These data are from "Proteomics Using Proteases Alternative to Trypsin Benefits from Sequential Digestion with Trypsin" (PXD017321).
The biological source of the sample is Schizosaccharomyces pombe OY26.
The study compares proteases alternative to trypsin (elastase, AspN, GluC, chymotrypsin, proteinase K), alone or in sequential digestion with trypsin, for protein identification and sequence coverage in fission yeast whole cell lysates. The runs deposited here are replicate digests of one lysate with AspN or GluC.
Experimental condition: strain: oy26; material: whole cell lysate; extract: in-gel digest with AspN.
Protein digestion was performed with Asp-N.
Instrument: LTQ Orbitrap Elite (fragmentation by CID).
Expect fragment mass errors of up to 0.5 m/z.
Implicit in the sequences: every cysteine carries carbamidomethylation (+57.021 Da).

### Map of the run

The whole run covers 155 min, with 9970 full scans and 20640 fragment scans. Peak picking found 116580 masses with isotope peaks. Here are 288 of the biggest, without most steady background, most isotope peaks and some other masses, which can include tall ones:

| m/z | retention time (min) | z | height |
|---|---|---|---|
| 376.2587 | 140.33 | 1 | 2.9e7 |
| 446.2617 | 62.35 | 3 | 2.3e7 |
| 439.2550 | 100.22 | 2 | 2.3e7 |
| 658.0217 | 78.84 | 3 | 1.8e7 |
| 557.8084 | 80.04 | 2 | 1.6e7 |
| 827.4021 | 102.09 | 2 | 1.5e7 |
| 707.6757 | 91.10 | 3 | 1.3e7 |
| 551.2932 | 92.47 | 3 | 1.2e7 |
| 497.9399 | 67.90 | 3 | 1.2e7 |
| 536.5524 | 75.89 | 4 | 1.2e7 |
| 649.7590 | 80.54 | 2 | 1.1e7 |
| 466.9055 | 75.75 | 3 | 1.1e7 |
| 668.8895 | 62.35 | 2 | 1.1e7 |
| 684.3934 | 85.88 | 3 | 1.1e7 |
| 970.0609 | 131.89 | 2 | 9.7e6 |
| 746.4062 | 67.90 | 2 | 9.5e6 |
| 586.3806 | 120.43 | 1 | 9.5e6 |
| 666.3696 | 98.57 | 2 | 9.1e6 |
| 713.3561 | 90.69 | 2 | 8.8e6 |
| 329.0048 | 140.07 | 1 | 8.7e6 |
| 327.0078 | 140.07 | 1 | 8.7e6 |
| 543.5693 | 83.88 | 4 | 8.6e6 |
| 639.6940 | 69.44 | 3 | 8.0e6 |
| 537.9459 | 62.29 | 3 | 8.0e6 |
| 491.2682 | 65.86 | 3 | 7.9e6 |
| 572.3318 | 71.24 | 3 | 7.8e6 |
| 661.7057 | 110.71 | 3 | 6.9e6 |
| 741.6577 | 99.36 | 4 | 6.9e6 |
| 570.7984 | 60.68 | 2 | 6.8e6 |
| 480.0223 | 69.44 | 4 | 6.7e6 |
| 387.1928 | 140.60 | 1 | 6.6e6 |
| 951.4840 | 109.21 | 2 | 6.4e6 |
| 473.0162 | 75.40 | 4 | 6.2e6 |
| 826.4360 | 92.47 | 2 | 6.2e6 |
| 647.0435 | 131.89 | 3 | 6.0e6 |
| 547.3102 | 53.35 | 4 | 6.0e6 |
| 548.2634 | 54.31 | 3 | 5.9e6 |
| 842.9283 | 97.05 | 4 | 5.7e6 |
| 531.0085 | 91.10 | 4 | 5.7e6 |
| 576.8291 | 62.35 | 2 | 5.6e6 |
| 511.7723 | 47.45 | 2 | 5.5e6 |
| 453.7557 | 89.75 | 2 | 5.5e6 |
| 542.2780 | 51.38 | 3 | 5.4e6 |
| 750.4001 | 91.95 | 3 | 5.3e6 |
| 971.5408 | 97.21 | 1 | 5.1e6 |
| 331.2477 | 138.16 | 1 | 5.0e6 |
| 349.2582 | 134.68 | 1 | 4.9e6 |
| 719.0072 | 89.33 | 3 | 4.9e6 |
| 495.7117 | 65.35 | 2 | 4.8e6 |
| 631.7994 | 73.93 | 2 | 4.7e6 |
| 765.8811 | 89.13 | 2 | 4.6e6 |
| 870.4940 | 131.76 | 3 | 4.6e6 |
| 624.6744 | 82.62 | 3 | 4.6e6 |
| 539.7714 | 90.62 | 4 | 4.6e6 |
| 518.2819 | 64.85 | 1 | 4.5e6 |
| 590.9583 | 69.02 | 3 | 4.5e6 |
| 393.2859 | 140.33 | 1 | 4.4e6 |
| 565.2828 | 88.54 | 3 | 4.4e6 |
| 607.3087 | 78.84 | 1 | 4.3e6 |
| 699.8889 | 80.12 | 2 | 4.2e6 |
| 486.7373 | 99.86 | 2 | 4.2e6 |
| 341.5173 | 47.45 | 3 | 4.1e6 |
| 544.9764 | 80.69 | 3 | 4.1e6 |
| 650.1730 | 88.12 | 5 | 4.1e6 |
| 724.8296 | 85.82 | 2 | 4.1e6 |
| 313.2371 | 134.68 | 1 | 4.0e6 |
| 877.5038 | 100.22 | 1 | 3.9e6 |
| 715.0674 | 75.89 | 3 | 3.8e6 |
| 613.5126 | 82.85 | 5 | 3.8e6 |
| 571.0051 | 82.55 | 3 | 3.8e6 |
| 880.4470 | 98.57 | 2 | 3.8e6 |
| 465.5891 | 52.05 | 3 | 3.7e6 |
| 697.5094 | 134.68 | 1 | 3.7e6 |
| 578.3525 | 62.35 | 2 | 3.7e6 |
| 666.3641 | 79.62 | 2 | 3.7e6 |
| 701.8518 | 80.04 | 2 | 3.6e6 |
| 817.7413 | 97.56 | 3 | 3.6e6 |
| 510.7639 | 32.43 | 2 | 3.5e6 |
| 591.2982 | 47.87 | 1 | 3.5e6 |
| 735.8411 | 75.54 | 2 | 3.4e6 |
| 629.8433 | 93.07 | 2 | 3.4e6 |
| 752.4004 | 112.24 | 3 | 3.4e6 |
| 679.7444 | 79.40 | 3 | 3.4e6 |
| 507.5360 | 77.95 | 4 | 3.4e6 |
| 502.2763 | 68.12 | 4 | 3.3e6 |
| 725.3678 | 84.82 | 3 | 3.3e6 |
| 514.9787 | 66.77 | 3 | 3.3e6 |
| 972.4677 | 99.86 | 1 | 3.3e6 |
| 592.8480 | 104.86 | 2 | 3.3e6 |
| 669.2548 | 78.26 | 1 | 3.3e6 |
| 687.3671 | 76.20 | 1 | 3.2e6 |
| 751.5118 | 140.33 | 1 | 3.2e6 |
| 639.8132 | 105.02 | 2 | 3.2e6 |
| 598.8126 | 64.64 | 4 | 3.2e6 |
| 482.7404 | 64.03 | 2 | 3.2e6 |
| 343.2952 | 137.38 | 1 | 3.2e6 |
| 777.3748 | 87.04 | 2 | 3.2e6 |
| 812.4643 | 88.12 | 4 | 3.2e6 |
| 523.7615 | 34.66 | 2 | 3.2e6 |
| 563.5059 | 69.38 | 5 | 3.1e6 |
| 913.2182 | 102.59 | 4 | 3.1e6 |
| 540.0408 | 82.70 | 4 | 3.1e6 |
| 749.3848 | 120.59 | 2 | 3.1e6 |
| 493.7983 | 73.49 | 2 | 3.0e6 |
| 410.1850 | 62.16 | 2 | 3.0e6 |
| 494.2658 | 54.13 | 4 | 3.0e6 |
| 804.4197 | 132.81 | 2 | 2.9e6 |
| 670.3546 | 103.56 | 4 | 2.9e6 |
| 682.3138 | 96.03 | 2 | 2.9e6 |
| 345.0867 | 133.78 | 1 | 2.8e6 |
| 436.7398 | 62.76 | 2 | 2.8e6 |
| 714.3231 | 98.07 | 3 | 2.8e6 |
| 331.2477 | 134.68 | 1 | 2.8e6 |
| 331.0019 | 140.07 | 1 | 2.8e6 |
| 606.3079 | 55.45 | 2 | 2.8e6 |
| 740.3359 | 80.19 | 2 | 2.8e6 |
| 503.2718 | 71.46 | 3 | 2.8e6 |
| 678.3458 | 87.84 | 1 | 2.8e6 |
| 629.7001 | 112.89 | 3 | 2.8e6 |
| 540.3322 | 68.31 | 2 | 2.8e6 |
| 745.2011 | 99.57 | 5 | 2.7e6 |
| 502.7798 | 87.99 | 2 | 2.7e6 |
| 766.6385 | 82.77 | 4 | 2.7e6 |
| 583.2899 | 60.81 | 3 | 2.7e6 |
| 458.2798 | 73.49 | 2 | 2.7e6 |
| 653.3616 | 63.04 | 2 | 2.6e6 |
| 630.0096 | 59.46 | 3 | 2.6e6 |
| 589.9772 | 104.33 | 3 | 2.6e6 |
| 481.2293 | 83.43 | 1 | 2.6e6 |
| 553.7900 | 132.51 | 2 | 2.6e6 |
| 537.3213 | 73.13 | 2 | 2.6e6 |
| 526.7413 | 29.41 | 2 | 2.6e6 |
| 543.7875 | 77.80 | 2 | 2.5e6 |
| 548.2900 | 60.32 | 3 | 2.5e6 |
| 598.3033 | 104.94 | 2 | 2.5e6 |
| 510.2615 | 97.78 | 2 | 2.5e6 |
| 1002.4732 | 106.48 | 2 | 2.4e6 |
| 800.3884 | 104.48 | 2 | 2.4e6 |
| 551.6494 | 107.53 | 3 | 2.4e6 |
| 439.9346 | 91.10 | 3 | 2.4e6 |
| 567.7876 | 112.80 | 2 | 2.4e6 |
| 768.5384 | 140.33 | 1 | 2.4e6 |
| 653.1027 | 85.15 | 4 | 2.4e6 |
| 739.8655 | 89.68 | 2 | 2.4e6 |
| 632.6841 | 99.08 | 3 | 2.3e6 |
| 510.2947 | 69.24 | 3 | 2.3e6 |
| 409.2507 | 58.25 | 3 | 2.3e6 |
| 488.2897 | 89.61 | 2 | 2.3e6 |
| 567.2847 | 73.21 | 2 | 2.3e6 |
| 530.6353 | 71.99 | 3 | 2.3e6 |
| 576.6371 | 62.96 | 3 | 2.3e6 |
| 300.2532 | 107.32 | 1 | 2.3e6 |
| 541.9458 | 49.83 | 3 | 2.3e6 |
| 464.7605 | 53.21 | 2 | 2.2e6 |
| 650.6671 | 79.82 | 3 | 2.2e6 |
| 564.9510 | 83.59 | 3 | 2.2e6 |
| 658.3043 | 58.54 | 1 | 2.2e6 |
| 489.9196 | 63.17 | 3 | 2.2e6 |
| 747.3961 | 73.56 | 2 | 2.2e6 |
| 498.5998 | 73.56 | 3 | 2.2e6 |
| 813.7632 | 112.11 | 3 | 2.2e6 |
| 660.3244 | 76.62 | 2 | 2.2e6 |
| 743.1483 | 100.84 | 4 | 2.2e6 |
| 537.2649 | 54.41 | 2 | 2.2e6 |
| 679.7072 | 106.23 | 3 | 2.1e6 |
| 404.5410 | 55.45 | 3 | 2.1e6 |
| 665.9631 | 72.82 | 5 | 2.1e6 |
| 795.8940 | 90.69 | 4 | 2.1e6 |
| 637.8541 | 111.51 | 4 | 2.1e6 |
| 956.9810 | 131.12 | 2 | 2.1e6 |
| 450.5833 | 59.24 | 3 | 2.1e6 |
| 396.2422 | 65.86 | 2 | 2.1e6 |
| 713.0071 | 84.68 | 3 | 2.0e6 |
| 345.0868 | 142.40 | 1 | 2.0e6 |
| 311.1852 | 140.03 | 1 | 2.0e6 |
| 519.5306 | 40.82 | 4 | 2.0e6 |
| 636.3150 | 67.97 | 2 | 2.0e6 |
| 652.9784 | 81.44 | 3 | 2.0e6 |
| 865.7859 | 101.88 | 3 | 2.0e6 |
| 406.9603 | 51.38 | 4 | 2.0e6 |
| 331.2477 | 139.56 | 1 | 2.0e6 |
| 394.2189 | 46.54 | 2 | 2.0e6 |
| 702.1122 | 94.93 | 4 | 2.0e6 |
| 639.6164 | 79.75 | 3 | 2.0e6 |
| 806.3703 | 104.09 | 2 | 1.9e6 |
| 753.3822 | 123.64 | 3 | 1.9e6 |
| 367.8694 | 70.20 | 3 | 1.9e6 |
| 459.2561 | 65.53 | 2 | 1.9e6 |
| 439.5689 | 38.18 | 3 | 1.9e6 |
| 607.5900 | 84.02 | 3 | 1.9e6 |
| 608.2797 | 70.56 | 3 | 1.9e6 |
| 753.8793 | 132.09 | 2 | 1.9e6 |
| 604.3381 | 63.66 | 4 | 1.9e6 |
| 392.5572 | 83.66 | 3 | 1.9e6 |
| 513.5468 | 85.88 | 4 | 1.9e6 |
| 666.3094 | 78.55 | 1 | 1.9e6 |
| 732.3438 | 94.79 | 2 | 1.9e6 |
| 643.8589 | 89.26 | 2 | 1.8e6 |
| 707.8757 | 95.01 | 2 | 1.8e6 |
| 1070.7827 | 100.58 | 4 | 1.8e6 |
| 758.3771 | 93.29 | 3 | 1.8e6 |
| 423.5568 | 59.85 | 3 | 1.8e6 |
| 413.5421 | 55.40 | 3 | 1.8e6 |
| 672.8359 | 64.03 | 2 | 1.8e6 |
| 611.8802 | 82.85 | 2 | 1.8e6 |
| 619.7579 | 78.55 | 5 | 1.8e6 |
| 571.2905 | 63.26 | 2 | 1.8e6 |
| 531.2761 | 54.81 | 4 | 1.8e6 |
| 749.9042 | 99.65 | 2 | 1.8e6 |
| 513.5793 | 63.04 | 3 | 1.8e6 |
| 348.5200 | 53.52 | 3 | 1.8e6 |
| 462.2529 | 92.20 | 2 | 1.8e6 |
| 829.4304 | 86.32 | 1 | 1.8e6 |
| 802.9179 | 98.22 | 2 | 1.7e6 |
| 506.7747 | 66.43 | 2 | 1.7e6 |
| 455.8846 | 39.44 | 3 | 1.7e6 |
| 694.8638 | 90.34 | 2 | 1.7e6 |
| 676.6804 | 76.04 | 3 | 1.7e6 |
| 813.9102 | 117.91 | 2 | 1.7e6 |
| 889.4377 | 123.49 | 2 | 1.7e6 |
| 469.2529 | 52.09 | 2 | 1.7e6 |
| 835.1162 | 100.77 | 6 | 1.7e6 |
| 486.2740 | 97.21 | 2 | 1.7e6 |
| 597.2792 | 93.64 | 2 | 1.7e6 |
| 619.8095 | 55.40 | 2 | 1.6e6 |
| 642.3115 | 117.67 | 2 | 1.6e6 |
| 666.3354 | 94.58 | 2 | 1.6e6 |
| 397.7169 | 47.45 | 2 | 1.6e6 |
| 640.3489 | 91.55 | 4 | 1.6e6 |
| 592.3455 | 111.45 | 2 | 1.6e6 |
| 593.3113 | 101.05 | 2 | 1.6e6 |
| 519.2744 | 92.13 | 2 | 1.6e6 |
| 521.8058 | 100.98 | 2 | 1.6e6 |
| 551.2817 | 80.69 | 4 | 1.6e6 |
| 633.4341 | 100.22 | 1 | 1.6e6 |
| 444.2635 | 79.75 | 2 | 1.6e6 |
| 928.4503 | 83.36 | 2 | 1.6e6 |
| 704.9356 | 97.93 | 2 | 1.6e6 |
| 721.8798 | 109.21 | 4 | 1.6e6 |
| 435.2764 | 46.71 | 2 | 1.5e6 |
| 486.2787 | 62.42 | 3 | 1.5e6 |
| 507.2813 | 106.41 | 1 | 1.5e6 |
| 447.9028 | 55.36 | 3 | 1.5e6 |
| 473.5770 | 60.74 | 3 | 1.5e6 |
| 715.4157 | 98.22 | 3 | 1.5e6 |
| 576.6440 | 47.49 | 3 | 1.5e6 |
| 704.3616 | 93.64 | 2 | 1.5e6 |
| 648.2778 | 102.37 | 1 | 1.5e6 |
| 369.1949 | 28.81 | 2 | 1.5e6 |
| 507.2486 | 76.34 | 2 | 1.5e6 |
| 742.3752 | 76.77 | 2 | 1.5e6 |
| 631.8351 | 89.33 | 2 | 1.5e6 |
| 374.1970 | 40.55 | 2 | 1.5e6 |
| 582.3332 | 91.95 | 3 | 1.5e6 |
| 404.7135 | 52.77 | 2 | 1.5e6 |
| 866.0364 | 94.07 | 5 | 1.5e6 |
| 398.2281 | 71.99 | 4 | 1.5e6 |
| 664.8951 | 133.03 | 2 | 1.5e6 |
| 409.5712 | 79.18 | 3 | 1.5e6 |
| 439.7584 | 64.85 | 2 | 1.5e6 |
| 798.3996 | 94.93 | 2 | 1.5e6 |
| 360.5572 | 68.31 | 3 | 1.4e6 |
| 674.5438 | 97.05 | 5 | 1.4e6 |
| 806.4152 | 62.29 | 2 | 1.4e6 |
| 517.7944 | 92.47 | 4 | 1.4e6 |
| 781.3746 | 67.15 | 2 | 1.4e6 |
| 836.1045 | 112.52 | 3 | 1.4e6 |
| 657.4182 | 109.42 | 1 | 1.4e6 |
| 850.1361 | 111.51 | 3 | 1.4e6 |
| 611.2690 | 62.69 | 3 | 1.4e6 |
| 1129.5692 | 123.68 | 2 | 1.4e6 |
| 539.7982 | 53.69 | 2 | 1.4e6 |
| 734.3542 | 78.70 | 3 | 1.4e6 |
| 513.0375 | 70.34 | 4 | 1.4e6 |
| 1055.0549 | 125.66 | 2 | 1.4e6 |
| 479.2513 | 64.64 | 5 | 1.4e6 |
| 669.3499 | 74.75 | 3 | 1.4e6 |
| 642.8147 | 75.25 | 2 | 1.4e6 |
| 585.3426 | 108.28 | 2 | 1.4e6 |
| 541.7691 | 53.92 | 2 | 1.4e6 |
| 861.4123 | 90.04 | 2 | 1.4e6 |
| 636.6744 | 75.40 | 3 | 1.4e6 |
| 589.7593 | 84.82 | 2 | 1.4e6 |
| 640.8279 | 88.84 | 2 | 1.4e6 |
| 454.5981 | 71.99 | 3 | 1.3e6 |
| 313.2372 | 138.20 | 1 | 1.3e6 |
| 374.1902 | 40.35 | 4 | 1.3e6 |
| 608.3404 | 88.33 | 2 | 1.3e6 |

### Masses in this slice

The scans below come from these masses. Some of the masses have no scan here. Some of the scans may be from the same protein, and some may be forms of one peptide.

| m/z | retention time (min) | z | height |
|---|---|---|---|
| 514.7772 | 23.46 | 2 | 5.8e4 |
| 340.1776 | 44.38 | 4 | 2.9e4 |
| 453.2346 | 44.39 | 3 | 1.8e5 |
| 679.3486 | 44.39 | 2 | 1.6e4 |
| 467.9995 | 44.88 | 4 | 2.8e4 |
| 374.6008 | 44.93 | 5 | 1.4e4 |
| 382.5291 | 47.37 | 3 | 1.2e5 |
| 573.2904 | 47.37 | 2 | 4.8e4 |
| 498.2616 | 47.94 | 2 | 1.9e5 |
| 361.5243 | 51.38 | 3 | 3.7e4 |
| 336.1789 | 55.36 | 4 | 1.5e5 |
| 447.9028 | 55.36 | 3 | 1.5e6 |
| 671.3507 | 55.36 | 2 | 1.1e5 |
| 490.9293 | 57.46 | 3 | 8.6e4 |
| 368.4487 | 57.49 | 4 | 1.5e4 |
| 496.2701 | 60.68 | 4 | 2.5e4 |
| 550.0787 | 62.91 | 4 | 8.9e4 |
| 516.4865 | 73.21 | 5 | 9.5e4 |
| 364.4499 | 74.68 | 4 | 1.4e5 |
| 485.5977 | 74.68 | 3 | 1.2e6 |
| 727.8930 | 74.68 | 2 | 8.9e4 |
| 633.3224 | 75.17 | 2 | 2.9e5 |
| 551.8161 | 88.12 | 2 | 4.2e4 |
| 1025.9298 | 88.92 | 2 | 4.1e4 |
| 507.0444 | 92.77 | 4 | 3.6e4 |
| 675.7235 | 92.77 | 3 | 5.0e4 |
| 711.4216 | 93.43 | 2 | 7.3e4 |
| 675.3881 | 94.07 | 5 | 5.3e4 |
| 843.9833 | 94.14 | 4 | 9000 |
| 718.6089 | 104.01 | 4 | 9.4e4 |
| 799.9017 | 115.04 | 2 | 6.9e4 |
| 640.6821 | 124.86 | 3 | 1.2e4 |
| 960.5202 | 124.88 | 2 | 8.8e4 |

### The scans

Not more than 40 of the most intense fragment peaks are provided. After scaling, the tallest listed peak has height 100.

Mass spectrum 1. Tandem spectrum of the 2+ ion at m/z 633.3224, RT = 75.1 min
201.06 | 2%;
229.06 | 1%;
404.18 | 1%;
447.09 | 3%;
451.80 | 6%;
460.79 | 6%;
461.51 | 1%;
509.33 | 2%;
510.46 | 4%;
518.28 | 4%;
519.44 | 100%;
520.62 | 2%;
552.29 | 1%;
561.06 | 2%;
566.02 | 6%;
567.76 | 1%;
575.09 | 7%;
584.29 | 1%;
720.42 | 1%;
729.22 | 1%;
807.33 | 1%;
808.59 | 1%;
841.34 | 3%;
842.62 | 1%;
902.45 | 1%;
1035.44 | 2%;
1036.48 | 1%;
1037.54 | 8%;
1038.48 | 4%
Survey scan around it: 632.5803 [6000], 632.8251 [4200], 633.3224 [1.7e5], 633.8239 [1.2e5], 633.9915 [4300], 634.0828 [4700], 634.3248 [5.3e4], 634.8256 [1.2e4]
Possible identities:
1) DIPVEQHESLV	0.99
From: Probable ATP-citrate synthase subunit 2 (SPAC22A12.16, O13907)
Assigned peaks:
| m/z | ion |
|---|---|
| 519.44 | y9++ |
| 1037.54 | y9 |
| 510.46 | y9-H2O++ |
| 1038.48 | y9 isotope |
| 518.28 | b9++ |
| 841.34 | y7 |
| 447.09 | y4 |
| 1035.44 | b9 |
| 201.06 | a2 |
| 229.06 | b2 |
| 1036.48 | b9 isotope |

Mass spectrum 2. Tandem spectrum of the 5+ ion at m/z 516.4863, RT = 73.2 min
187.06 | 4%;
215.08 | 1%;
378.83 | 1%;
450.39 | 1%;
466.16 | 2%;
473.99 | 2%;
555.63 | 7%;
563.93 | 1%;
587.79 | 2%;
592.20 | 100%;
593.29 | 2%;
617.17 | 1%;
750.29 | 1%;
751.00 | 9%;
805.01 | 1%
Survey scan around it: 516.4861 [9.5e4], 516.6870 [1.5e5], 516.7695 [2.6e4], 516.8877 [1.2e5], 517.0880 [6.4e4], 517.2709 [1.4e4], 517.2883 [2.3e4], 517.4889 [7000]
Possible identities:
1) DVFAKVEQEHPWVKETKLVAKP	0.60
From: Probable ATP-citrate synthase subunit 2 (SPAC22A12.16, O13907), if the peptide is right
Assigned peaks:
| m/z | ion |
|---|---|
| 592.20 | b10++ |
| 187.06 | a2 |

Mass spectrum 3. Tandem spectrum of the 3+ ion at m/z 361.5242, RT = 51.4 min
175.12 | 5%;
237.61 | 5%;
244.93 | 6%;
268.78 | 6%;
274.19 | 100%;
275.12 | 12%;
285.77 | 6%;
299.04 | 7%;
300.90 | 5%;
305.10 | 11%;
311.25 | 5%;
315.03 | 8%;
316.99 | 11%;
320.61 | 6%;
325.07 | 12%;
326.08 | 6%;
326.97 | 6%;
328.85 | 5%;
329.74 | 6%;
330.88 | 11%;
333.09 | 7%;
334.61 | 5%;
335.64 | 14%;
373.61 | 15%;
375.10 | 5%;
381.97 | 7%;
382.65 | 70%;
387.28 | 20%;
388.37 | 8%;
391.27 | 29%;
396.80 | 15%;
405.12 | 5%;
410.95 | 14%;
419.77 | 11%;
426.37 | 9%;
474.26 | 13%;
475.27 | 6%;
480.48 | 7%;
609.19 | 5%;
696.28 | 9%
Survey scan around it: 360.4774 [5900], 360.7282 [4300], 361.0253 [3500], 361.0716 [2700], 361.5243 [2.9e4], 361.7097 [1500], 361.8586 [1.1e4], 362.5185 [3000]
Possible identities:
1) DEHINSLVR	0.99
From: Large ribosomal subunit protein uL30C (rpl701, O60143)
Assigned peaks:
| m/z | ion |
|---|---|
| 274.19 | y2 |
| 387.28 | y3 |
| 410.95 | y7-H2O++ |
| 474.26 | y4 |
| 305.10 | b5++ |
| 419.77 | y7++ |
| 696.28 | b6 |
| 381.97 | b3 |
| 244.93 | b2 |
| 175.12 | y1 |
| 405.12 | b7++ |
| 609.19 | b5 |
| 237.61 | y4++ |

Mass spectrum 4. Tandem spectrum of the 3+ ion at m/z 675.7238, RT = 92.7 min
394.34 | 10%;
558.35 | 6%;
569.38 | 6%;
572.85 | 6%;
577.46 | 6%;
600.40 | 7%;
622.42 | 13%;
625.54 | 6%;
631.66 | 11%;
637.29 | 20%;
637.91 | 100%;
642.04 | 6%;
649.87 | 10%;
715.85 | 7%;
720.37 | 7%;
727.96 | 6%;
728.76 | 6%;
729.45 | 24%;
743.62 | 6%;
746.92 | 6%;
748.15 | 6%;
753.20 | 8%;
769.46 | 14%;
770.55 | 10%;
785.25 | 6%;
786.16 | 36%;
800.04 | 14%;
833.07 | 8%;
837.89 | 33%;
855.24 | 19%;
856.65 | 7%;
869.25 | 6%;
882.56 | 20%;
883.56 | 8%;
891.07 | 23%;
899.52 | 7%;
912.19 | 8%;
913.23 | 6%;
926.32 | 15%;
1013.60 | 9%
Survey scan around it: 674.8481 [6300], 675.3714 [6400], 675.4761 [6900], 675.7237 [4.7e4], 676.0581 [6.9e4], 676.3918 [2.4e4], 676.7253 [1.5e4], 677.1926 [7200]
Possible identities:
1) DIARILTVINESNRLAAR	0.90
From: Large ribosomal subunit protein uL29 (rpl35, O74904)
Assigned peaks:
| m/z | ion |
|---|---|
| 882.56 | b8 |
| 926.32 | b17++ |
| 769.46 | y7-H2O |
| 394.34 | y7++ |
| 1013.60 | y9-NH3 |
| 883.56 | b8 isotope |

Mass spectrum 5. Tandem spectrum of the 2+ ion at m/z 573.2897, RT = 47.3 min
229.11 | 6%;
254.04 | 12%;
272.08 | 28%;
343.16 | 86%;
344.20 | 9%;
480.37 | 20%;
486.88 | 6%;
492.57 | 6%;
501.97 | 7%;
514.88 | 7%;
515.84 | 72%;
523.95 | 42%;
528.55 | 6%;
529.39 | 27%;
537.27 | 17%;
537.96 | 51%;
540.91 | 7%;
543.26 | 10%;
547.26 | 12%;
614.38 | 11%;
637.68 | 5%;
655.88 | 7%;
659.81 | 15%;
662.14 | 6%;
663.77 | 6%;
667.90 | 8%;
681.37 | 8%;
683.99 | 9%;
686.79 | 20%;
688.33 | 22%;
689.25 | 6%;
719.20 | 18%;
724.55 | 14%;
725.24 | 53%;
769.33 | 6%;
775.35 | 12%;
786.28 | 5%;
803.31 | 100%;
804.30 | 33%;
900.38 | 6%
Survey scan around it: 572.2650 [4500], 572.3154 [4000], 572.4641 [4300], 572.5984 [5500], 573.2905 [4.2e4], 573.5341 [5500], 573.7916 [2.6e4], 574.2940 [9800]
Possible identities:
1) DLMTRGEPRA	0.99
From: Probable ATP-citrate synthase subunit 2 (SPAC22A12.16, O13907)
Assigned peaks:
| m/z | ion |
|---|---|
| 803.31 | b7 |
| 343.16 | y3 |
| 515.84 | y9++ |
| 804.30 | b7 isotope |
| 529.39 | y5 |
| 775.35 | a7 |
| 769.33 | y7-NH3 |

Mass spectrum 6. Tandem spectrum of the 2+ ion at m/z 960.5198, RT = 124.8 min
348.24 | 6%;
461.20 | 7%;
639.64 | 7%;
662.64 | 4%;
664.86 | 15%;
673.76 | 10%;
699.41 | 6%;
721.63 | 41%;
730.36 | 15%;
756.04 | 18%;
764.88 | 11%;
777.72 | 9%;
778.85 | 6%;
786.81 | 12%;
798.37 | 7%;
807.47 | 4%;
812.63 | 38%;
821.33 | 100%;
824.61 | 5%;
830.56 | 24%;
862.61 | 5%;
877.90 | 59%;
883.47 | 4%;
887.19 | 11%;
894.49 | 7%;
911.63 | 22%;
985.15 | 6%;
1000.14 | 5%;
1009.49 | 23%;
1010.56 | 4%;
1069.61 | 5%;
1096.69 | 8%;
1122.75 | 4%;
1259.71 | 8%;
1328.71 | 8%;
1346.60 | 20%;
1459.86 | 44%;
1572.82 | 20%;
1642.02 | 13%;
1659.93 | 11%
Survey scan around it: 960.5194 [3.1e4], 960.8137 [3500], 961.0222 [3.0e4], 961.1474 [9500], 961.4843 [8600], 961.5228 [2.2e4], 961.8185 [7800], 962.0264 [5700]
Possible identities:
1) DNAIIEAALGKYSILSIE	0.99
From: Large ribosomal subunit protein uL30C (rpl701, O60143)
Assigned peaks:
| m/z | ion |
|---|---|
| 1459.86 | b14 |
| 721.63 | b14-H2O++ |
| 830.56 | b16++ |
| 1009.49 | y9 |
| 911.63 | b9 |
| 1346.60 | b13 |
| 1572.82 | b15 |
| 730.36 | b14++ |
| 664.86 | b13-H2O++ |
| 1642.02 | b16-H2O |
| 1659.93 | b16 |
| 887.19 | b17++ |
| 673.76 | b13++ |
| 1328.71 | b13-H2O |
| 1259.71 | b12 |
| 1096.69 | b11 |
| 461.20 | y4 |
| 894.49 | b9-NH3 |
| 798.37 | b8 |
| 348.24 | y3 |
| 699.41 | a7 |
| 824.61 | y7 |
| 1122.75 | y10 |
| 1010.56 | y9 isotope |
| 883.47 | a9 |
| 807.47 | y7-NH3 |

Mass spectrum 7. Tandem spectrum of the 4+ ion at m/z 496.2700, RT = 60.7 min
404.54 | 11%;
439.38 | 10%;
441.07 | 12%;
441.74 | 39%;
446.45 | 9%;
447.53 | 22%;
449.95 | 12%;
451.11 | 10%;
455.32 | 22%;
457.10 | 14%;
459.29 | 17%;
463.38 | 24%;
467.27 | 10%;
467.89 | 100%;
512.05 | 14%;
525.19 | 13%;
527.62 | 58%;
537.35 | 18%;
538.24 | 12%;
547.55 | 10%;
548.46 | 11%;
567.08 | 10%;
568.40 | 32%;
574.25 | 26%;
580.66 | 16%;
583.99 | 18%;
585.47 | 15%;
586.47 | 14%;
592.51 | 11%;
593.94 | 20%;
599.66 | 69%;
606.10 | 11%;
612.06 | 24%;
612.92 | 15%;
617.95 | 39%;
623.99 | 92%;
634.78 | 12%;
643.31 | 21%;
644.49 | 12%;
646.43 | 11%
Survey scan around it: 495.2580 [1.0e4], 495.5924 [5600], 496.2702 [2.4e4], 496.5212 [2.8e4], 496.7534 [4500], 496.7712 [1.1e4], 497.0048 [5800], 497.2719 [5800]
Possible identities:
1) DAGKRDEHINSLVRKML	0.99
From: Large ribosomal subunit protein uL30C (rpl701, O60143)
Assigned peaks:
| m/z | ion |
|---|---|
| 599.66 | y15+++ |
| 617.95 | b16+++ |
| 455.32 | b8++ |
| 643.31 | b6 |
| 537.35 | y9++ |
| 512.05 | b9++ |
| 646.43 | y5 |
| 606.10 | y10++ |

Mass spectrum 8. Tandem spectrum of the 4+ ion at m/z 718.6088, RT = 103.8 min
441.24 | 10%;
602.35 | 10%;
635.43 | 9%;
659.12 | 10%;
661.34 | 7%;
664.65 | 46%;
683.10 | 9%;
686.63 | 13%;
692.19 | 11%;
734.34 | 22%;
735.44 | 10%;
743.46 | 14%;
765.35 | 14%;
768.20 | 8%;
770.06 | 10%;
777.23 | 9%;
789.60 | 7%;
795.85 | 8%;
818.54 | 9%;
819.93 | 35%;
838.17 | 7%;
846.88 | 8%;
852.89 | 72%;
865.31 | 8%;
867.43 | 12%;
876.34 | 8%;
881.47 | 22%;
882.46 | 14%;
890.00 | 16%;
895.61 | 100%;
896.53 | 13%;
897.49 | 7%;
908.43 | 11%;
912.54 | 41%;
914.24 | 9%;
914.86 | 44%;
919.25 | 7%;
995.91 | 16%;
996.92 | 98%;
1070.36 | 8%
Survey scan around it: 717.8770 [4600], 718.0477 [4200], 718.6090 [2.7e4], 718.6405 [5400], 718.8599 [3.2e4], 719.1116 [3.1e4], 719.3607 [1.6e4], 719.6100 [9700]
Possible identities:
1) DHGPPMVFPAPFGRELSKEEAYVQGL	0.90
From: Probable ATP-citrate synthase subunit 2 (SPAC22A12.16, O13907)
Assigned peaks:
| m/z | ion |
|---|---|
| 852.89 | b23+++ |
| 664.65 | y18+++ |
| 881.47 | b8 |
| 734.34 | b7 |
| 995.91 | y18++ |
| 882.46 | b8 isotope |
| 765.35 | b21+++ |
| 908.43 | y8 |
| 441.24 | b8++ |
| 735.44 | b7 isotope |
| 818.54 | b15++ |
| 635.43 | b6 |

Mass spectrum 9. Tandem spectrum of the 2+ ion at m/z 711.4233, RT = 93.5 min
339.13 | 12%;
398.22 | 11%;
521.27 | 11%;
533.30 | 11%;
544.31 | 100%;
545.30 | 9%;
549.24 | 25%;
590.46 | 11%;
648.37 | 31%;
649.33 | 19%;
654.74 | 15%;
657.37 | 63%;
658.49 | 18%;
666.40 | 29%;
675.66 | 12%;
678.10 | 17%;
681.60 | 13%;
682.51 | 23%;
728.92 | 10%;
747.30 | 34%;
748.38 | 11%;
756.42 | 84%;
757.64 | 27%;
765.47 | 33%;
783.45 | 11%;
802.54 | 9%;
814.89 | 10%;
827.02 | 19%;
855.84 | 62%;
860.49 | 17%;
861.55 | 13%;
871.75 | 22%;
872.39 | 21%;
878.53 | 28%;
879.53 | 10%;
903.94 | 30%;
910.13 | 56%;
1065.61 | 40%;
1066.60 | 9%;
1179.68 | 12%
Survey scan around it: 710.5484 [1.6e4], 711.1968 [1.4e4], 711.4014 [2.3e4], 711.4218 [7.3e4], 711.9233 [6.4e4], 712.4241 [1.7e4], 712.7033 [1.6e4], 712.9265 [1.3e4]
Possible identities:
1) EINPLVVIPTAKGA	0.90
From: Probable ATP-citrate synthase subunit 2 (SPAC22A12.16, O13907)
Assigned peaks:
| m/z | ion |
|---|---|
| 544.31 | y6 |
| 756.42 | y8 |
| 657.37 | y7 |
| 1065.61 | y11 |
| 765.47 | b7 |
| 648.37 | b6-H2O |
| 666.40 | b6 |
| 878.53 | b8 |
| 549.24 | b5-H2O |
| 658.49 | y7 isotope |
| 860.49 | b8-H2O |
| 339.13 | b3-H2O |
| 1179.68 | y12 |
| 533.30 | y11++ |
| 590.46 | y12++ |
| 879.53 | b8 isotope |
| 1066.60 | y11 isotope |
| 545.30 | y6 isotope |

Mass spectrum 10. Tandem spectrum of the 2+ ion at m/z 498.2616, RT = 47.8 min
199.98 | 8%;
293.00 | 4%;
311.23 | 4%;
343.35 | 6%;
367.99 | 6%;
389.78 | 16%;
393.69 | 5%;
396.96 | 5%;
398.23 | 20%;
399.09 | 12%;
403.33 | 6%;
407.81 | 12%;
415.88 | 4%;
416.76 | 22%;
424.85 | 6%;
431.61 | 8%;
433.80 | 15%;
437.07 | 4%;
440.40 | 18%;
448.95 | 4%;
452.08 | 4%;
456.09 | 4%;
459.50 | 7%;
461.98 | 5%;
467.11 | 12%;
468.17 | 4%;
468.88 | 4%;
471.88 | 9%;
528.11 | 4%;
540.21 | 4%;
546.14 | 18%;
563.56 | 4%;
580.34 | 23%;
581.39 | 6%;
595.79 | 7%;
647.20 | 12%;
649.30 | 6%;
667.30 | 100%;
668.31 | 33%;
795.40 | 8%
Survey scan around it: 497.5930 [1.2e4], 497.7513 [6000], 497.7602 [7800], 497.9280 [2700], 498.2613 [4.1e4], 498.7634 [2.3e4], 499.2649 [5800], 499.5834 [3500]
Possible identities:
1) (+42.01)-SAKSIREY	0.99
From: Probable ATP-citrate synthase subunit 2 (SPAC22A12.16, O13907)
Assigned peaks:
| m/z | ion |
|---|---|
| 667.30 | y5 |
| 668.31 | y5 isotope |
| 580.34 | y4 |
| 398.23 | b4-H2O or y6++ |
| 433.80 | y7++ |
| 467.11 | y3 |
| 407.81 | b7++ |
| 795.40 | y6 |
| 581.39 | y4 isotope |
| 649.30 | y5-H2O |
| 293.00 | y2-H2O |
| 468.17 | y3 isotope |

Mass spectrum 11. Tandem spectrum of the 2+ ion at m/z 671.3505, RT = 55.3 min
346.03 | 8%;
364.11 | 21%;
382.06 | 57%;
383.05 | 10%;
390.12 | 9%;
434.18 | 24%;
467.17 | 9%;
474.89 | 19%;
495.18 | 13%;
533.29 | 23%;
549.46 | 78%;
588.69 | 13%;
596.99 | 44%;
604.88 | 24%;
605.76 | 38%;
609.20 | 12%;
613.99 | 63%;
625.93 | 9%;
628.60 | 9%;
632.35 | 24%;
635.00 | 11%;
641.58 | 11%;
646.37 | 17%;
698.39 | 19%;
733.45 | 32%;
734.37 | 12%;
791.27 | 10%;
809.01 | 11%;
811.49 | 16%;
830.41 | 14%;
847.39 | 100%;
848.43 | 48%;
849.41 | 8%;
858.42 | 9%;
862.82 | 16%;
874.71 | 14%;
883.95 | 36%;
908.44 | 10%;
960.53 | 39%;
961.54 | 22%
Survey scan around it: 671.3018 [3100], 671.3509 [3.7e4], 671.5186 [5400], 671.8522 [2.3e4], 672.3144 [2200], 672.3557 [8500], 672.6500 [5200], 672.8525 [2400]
Against scan 3, this peptide measures about 259.14 Da heavier. Shared peaks include scan 3's b3 and b5. Shifted by that mass, divided by the ion's charge: scan 3's y1 to 434.18 (y3 here), y2 to 533.29 (y4 here), y3 to 646.37 (y5 here), y4 to 733.45 (y6 here), y7++ to 549.46 (y9++ here).
Possible identities:
1) DEHINSLVRKM	0.99
From: Large ribosomal subunit protein uL30C (rpl701, O60143)
Assigned peaks:
| m/z | ion |
|---|---|
| 847.39 | y7 |
| 549.46 | y9++ |
| 613.99 | y10++ |
| 382.06 | b3 |
| 848.43 | y7 isotope |
| 596.99 | b10++ |
| 960.53 | y8 |
| 733.45 | y6 |
| 434.18 | y3 |
| 533.29 | y4 |
| 961.54 | y8 isotope |
| 364.11 | b3-H2O |
| 646.37 | y5 |
| 830.41 | y7-NH3 |
| 495.18 | b4 |
| 609.20 | b5 |
| 734.37 | y6 isotope |
| 383.05 | b3 isotope |
| 908.44 | b8 |
| 791.27 | b7-H2O |
| 467.17 | a4 |

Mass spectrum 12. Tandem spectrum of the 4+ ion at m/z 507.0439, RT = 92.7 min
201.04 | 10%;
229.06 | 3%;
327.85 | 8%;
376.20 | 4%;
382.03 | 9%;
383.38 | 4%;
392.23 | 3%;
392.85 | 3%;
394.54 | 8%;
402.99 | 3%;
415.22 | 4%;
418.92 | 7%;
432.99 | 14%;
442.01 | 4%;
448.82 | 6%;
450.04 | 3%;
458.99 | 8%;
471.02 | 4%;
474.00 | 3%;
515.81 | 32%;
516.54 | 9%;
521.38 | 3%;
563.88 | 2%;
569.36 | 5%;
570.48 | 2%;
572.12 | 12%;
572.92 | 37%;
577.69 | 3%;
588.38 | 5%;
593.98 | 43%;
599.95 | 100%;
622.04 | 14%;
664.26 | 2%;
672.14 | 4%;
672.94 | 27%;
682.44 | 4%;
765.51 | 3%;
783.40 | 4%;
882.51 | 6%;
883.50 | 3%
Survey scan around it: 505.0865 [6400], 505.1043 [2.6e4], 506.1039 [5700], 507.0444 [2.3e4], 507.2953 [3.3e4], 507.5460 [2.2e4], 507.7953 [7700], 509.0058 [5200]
Possible identities:
1) DIARILTVINESNRLAAR	0.99
From: Large ribosomal subunit protein uL29 (rpl35, O74904)
Assigned peaks:
| m/z | ion |
|---|---|
| 599.95 | y16+++ |
| 593.98 | b16+++ or y16-H2O+++ |
| 515.81 | y9++ |
| 432.99 | b8-H2O++ |
| 622.04 | y11++ |
| 572.12 | y10++ |
| 201.04 | a2 |
| 382.03 | y10+++ |
| 882.51 | b8 |
| 783.40 | b7 |
| 682.44 | b6 |
| 765.51 | b7-H2O |
| 392.23 | b7++ |
| 883.50 | b8 isotope |

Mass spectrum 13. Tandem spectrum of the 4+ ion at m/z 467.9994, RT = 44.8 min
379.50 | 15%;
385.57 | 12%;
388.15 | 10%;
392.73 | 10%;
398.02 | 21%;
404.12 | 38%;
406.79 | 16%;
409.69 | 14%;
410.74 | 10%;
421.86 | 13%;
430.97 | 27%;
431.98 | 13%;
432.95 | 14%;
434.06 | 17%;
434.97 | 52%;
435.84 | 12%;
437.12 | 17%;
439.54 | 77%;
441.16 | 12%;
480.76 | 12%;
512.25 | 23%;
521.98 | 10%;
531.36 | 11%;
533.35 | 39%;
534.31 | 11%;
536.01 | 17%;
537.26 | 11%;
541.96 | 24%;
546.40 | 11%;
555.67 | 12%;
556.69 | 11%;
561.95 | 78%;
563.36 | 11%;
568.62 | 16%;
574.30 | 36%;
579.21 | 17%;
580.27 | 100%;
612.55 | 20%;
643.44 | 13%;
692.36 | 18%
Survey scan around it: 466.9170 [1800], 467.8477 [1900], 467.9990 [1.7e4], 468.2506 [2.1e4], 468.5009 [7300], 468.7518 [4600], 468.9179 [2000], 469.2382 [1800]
Compared with scan 7, the neutral mass is about 113.08 Da lighter. Shared peaks include that scan's b6. Moved by the same mass, divided by the ion's charge: scan 7's y5 to 533.35 (y4 here), y9++ to 480.76 (y8++ here), y15+++ to 561.95 (y14+++ here).
Possible identities:
1) DAGKRDEHINSLVRKM	0.99
From: Large ribosomal subunit protein uL30C (rpl701, O60143)
Assigned peaks:
| m/z | ion |
|---|---|
| 561.95 | y14+++ |
| 533.35 | y4 |
| 574.30 | b15+++ |
| 612.55 | b11++ |
| 643.44 | b6 |
| 480.76 | y8++ |
| 534.31 | y4 isotope |

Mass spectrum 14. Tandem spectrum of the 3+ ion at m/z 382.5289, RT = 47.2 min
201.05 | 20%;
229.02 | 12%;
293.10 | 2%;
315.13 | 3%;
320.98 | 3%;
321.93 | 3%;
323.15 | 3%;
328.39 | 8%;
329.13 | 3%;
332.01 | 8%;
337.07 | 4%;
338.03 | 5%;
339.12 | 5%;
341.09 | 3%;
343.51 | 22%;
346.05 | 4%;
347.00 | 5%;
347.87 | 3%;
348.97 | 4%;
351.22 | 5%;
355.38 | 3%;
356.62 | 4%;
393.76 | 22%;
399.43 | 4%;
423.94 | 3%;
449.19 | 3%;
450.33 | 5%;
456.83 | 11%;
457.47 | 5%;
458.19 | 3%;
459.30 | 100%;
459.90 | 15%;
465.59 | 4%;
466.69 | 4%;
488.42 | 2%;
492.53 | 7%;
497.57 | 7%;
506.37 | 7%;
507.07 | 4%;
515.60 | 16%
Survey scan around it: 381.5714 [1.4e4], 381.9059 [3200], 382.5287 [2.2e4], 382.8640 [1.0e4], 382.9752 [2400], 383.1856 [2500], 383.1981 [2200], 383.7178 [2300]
Possible identities:
1) DLMTRGEPRA	0.99
From: Probable ATP-citrate synthase subunit 2 (SPAC22A12.16, O13907)
Assigned peaks:
| m/z | ion |
|---|---|
| 459.30 | y8++ |
| 343.51 | y6++ |
| 201.05 | a2 |
| 515.60 | y9++ |
| 332.01 | a3 |

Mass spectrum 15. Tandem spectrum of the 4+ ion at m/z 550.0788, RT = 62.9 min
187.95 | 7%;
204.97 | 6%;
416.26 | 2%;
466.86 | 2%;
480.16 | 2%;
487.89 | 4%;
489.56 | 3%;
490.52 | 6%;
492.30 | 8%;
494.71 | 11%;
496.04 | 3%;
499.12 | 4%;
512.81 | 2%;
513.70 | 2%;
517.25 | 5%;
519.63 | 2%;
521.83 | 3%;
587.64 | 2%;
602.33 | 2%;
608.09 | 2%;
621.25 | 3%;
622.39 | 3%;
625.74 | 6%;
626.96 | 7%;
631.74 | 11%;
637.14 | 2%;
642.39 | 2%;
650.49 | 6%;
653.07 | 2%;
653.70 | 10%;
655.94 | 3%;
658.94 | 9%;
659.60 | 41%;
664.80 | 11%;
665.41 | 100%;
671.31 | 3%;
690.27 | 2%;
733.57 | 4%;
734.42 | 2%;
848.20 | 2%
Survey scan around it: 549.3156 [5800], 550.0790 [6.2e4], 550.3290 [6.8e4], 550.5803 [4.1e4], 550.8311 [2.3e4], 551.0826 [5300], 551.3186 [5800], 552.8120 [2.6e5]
Possible identities:
1) DQLIKRRGKSGLLKLNATW	0.45
From: Probable ATP-citrate synthase subunit 2 (SPAC22A12.16, O13907), if the peptide is right
Assigned peaks:
| m/z | ion |
|---|---|
| 665.41 | b18+++ |
| 631.74 | b17+++ |
| 204.97 | y1 |
| 733.57 | b13++ |

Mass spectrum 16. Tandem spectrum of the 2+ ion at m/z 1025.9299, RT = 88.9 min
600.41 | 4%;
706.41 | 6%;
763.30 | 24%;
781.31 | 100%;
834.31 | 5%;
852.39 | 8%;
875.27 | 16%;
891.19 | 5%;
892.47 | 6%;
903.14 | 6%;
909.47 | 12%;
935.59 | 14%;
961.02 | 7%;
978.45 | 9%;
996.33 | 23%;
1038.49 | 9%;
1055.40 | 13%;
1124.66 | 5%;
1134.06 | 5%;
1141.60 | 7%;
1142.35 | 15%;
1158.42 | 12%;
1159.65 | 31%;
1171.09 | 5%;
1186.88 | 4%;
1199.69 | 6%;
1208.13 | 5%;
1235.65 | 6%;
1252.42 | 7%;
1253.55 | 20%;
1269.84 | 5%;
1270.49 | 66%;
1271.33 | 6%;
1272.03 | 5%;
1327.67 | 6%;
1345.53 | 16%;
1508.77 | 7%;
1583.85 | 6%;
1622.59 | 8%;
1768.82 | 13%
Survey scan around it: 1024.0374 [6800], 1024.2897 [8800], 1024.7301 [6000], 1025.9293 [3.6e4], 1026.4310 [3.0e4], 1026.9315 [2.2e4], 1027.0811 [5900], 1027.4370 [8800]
Possible identities:
1) DELANYGEYSGAPTDGQTY	0.99
From: Probable ATP-citrate synthase subunit 2 (SPAC22A12.16, O13907)
Assigned peaks:
| m/z | ion |
|---|---|
| 781.31 | y7 |
| 1270.49 | b12 |
| 1159.65 | y11 |
| 763.30 | b7 |
| 996.33 | y10 |
| 1253.55 | b12-NH3 |
| 875.27 | b8-NH3 |
| 1345.53 | y13 |
| 1142.35 | b10 |
| 1768.82 | b17 |
| 1055.40 | b9 |
| 909.47 | y9 |
| 978.45 | y10-H2O |
| 1038.49 | b9-NH3 |
| 1622.59 | y15 |
| 852.39 | y8 |
| 1508.77 | y14 |
| 1252.42 | b12-H2O |
| 1141.60 | y11-H2O |
| 1271.33 | b12 isotope |
| 1199.69 | b11 |
| 706.41 | b6 |
| 1583.85 | b15 |
| 1327.67 | y13-H2O |
| 834.31 | y8-H2O |
| 891.19 | y9-H2O |

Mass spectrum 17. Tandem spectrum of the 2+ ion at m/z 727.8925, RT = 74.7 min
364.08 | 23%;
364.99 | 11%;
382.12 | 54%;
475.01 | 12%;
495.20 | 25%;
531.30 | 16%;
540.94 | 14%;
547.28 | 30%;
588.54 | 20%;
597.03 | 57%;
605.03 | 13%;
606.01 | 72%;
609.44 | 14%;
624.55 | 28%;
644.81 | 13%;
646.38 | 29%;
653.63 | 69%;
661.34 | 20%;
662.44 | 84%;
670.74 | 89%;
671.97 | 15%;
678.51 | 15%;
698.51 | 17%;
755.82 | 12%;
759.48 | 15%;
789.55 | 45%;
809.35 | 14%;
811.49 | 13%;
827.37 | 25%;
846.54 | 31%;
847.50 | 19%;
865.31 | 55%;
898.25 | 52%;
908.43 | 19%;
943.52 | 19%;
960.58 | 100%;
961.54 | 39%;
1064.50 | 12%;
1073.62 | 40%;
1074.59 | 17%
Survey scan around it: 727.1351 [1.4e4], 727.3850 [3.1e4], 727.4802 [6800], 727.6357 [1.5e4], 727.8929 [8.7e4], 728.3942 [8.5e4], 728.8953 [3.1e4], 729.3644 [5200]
Compared with scan 11, this peptide measures about 113.08 Da heavier. Shared peaks include scan 11's b3, b4 and b8. Shifted by that mass: scan 11's y3 to 547.28 (y4 here), y4 to 646.38 (y5 here), y5 to 759.48 (y6 here), y6 to 846.54 (y7 here), y7 to 960.58 (y8 here).
Possible identities:
1) DEHINSLVRKML	0.99
From: Large ribosomal subunit protein uL30C (rpl701, O60143)
Assigned peaks:
| m/z | ion |
|---|---|
| 960.58 | y8 |
| 662.44 | b11++ |
| 606.01 | y10++ |
| 597.03 | b10++ or y10-H2O++ |
| 382.12 | b3 |
| 1073.62 | y9 |
| 961.54 | y8 isotope |
| 846.54 | y7 |
| 547.28 | y4 |
| 646.38 | y5 |
| 495.20 | b4 |
| 364.08 | b3-H2O |
| 847.50 | y7 isotope |
| 908.43 | b8 |
| 943.52 | y8-NH3 |
| 1074.59 | y9 isotope |
| 759.48 | y6 |
| 809.35 | b7 |
| 1064.50 | b9 |

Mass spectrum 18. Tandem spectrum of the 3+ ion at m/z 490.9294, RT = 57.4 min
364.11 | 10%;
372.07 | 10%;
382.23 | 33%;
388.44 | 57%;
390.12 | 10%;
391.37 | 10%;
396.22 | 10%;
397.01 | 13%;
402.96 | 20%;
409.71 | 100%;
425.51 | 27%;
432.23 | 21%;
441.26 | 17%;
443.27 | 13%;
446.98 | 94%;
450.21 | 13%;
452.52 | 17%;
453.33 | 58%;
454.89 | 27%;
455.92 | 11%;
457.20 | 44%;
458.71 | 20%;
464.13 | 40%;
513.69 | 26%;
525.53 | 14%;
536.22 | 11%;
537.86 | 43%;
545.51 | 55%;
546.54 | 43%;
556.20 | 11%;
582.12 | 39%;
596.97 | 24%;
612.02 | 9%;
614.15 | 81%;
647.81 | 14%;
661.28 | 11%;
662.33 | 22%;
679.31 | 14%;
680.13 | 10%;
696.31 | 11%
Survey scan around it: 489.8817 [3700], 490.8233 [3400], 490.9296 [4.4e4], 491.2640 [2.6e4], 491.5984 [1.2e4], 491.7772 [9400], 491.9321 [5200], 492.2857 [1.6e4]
Compared with scan 17, this peptide measures about 16.00 Da heavier. The peaks in common include that scan's b3. Moved by the same mass, divided by the ion's charge: that scan's y5 to 662.33, y10++ to 614.15.
Possible identities:
1) DEHINSLVRKM(+15.99)L	0.99
From: Large ribosomal subunit protein uL30C (rpl701, O60143)
Assigned peaks:
| m/z | ion |
|---|---|
| 409.71 | y10+++ |
| 614.15 | y10++ |
| 388.44 | y6++ |
| 545.51 | y9++ |
| 382.23 | b3 |
| 454.89 | b8++ |
| 596.97 | b10++ |
| 662.33 | y5 |
| 696.31 | b6 |
| 364.11 | b3-H2O or y9+++ |

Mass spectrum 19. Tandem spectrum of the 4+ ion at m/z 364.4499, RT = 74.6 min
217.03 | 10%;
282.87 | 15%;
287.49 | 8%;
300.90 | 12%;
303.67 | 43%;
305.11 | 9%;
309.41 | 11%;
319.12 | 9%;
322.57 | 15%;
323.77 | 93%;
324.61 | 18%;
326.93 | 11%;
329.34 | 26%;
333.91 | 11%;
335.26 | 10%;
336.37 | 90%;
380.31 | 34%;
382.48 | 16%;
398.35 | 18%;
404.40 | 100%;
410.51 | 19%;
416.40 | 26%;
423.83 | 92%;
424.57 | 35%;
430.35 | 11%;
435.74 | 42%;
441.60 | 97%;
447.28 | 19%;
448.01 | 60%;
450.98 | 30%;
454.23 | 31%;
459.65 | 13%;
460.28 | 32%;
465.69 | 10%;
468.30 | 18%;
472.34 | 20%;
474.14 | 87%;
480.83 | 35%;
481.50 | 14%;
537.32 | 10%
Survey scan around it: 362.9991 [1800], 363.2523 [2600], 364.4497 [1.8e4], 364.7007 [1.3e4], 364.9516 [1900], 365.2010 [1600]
Possible identities:
1) DEHINSLVRKML	0.99
From: Large ribosomal subunit protein uL30C (rpl701, O60143)
Assigned peaks:
| m/z | ion |
|---|---|
| 423.83 | y7++ |
| 480.83 | y8++ |
| 380.31 | y6++ |
| 217.03 | a2 |
| 537.32 | y9++ |
| 305.11 | b5++ |

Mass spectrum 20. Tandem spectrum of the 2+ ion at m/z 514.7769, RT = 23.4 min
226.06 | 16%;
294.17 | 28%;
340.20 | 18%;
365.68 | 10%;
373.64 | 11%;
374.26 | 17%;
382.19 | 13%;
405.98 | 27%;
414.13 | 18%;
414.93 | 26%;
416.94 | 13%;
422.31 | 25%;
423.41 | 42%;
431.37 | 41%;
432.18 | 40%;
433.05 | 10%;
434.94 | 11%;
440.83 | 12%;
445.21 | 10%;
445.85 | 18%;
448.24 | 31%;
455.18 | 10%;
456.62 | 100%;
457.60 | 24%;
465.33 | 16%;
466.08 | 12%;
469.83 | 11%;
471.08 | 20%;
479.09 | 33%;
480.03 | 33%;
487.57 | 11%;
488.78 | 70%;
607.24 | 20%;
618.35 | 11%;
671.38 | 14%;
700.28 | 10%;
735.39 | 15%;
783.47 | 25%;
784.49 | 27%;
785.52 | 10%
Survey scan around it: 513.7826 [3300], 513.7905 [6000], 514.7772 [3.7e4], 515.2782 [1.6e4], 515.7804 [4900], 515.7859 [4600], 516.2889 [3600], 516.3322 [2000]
Possible identities: unidentified

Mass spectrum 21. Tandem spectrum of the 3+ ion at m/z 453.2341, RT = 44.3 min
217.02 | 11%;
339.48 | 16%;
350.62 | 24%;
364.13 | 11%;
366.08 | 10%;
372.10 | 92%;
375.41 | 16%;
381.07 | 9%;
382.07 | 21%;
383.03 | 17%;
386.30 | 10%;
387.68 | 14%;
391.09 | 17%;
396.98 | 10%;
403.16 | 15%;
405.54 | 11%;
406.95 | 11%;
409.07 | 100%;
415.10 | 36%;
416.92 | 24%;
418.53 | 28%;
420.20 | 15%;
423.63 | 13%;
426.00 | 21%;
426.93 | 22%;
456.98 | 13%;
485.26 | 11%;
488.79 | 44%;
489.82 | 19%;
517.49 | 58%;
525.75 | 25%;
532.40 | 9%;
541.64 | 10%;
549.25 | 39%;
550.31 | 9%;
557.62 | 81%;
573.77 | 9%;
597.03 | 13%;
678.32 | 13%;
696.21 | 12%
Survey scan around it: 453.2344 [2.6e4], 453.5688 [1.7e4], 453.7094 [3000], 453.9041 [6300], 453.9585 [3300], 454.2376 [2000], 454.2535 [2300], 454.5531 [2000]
Compared with scan 11, this peptide measures about 15.99 Da heavier. Shared peaks include that scan's b3 and b10++. Moved by the same mass, divided by the ion's charge: that scan's y4 to 549.25, y9++ to 557.62.
Possible identities:
1) DEHINSLVRKM(+15.99)	0.99
From: Large ribosomal subunit protein uL30C (rpl701, O60143)
Assigned peaks:
| m/z | ion |
|---|---|
| 372.10 | y9+++ |
| 557.62 | y9++ |
| 488.79 | y8++ |
| 549.25 | y4 |
| 415.10 | y10+++ |
| 382.07 | b3 |
| 375.41 | y6++ |
| 597.03 | b10++ |
| 696.21 | b6 |
| 217.02 | a2 |
| 405.54 | b7++ |
| 364.13 | b3-H2O |
| 550.31 | y4 isotope |

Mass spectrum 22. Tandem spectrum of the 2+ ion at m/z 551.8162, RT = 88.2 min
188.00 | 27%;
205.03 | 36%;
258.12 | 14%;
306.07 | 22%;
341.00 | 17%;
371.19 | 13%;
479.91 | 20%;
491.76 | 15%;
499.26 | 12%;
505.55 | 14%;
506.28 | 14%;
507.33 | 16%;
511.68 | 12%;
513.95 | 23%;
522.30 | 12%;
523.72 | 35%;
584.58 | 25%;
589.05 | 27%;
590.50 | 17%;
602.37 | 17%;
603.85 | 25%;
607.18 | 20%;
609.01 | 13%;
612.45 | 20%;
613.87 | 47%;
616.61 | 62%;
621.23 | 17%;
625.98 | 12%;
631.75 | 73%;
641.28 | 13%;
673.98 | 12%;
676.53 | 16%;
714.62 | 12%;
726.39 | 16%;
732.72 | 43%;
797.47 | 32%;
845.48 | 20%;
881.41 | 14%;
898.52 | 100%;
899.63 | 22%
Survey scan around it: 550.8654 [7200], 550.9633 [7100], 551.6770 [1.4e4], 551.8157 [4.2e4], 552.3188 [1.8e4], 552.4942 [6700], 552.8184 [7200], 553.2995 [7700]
Possible identities:
1) SGLLKLNATW	0.99
From: Probable ATP-citrate synthase subunit 2 (SPAC22A12.16, O13907)
Assigned peaks:
| m/z | ion |
|---|---|
| 898.52 | b9 |
| 205.03 | y1 |
| 797.47 | b8 |
| 306.07 | y2 |
| 899.63 | b9 isotope |
| 845.48 | y7 |
| 479.91 | y8++ |
| 612.45 | b6 |
| 726.39 | b7 |
| 881.41 | b9-NH3 |
| 258.12 | b3 |
| 371.19 | b4 |
| 499.26 | b5 |

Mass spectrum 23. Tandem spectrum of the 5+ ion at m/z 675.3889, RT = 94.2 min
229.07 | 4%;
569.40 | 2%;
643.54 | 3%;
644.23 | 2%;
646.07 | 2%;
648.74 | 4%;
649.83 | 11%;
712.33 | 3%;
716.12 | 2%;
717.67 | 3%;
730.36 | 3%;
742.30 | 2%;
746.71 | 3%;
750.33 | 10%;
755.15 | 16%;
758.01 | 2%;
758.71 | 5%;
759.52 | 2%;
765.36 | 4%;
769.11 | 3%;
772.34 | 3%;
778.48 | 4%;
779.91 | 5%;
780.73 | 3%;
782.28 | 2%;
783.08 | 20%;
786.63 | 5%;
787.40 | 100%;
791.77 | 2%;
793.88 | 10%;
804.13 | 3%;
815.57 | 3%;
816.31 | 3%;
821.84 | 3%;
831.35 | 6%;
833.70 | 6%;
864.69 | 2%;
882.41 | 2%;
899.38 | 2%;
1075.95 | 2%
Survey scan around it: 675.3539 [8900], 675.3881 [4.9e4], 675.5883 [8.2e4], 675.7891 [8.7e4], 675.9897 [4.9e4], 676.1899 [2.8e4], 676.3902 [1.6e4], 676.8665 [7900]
Possible identities:
1) DIARILTVINESNRLAAREAYKNKKYIPL	0.90
From: Large ribosomal subunit protein uL29 (rpl35, O74904)
Assigned peaks:
| m/z | ion |
|---|---|
| 787.40 | y20-H2O+++ |
| 783.08 | b7 |
| 793.88 | y20+++ |
| 765.36 | b7-H2O |
| 882.41 | b8 |
| 569.40 | b5 |

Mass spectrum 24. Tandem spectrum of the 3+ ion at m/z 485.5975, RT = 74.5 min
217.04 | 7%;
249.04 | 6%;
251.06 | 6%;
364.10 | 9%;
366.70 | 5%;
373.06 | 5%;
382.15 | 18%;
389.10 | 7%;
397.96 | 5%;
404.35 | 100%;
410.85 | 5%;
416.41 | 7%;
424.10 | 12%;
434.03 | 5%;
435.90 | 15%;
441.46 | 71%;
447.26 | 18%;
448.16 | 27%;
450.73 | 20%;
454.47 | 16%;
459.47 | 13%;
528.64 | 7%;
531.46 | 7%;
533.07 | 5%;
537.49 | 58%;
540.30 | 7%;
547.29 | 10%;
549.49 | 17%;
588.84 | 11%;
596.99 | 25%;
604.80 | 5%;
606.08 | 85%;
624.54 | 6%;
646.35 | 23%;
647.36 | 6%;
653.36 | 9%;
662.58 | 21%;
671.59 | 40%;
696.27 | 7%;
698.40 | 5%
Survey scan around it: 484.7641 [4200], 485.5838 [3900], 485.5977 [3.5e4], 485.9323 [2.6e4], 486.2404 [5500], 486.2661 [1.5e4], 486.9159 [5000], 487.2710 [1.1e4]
The same neutral mass as scan 17, in a different charge state and at about the same time. Shared peaks include that scan's b3, b11++, y4, y5 and y10++.
Possible identities:
1) DEHINSLVRKML	0.99
From: Large ribosomal subunit protein uL30C (rpl701, O60143)
Assigned peaks:
| m/z | ion |
|---|---|
| 404.35 | y10+++ |
| 606.08 | y10++ |
| 537.49 | y9++ |
| 596.99 | b10++ or y10-H2O++ |
| 646.35 | y5 |
| 662.58 | b11++ |
| 382.15 | b3 |
| 447.26 | y11+++ |
| 424.10 | y7++ |
| 547.29 | y4 |
| 653.36 | b11-H2O++ |
| 364.10 | b3-H2O |
| 217.04 | a2 |
| 696.27 | b6 |
| 647.36 | y5 isotope |

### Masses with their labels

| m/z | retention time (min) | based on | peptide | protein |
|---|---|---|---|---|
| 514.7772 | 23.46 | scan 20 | no label | - |
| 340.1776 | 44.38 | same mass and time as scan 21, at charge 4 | DEHINSLVRKM(+15.99) | rpl701 |
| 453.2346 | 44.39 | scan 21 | DEHINSLVRKM(+15.99) | rpl701 |
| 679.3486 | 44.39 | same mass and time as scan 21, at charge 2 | DEHINSLVRKM(+15.99) | rpl701 |
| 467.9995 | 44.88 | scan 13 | DAGKRDEHINSLVRKM | rpl701 |
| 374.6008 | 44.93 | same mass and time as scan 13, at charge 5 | DAGKRDEHINSLVRKM | rpl701 |
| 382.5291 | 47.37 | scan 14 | DLMTRGEPRA | SPAC22A12.16 |
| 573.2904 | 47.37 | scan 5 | DLMTRGEPRA | SPAC22A12.16 |
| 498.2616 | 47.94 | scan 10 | (+42.01)-SAKSIREY | SPAC22A12.16 |
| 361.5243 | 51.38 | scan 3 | DEHINSLVR | rpl701 |
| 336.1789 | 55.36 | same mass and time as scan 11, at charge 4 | DEHINSLVRKM | rpl701 |
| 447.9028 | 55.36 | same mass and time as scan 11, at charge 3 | DEHINSLVRKM | rpl701 |
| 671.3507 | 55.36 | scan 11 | DEHINSLVRKM | rpl701 |
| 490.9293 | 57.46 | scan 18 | DEHINSLVRKM(+15.99)L | rpl701 |
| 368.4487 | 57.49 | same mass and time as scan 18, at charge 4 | DEHINSLVRKM(+15.99)L | rpl701 |
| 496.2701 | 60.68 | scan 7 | DAGKRDEHINSLVRKML | rpl701 |
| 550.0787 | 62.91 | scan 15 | DQLIKRRGKSGLLKLNATW (only a guess) | SPAC22A12.16, if the peptide is right |
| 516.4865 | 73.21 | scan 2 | DVFAKVEQEHPWVKETKLVAKP (uncertain) | SPAC22A12.16, if the peptide is right |
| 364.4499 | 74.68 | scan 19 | DEHINSLVRKML | rpl701 |
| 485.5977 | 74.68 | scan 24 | DEHINSLVRKML | rpl701 |
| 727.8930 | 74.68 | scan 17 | DEHINSLVRKML | rpl701 |
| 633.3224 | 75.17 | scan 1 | DIPVEQHESLV | SPAC22A12.16 |
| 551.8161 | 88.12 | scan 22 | SGLLKLNATW | SPAC22A12.16 |
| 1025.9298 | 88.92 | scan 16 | DELANYGEYSGAPTDGQTY | SPAC22A12.16 |
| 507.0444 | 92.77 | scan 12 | DIARILTVINESNRLAAR | rpl35 |
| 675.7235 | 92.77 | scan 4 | DIARILTVINESNRLAAR | rpl35 |
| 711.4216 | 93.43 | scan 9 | EINPLVVIPTAKGA | SPAC22A12.16 |
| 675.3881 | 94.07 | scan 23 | DIARILTVINESNRLAAREAYKNKKYIPL | rpl35 |
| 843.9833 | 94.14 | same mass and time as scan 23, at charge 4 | DIARILTVINESNRLAAREAYKNKKYIPL | rpl35 |
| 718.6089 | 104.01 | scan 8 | DHGPPMVFPAPFGRELSKEEAYVQGL | SPAC22A12.16 |
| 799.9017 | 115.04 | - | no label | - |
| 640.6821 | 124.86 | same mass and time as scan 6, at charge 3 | DNAIIEAALGKYSILSIE | rpl701 |
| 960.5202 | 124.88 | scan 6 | DNAIIEAALGKYSILSIE | rpl701 |

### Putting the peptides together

- Scans 1, 5, 8, 9, 10, 14, 16 and 22: 7 peptides of Probable ATP-citrate synthase subunit 2 (SPAC22A12.16, O13907). These scans cover residues 2-9, 97-106, 202-212, 231-244, 291-316, 359-377 and 385-394 of its 492 residues. Scans 2 and 15 may belong here too.
- Scans 3, 6, 7, 11, 13, 17, 18, 19, 21 and 24: 6 peptides of Large ribosomal subunit protein uL30C (rpl701, O60143). These scans cover residues 173-190 and 235-251 of its 251 residues.
- Scans 4, 12 and 23: 2 peptides of Large ribosomal subunit protein uL29 (rpl35, O74904). These scans cover residues 52-80 of its 122 residues.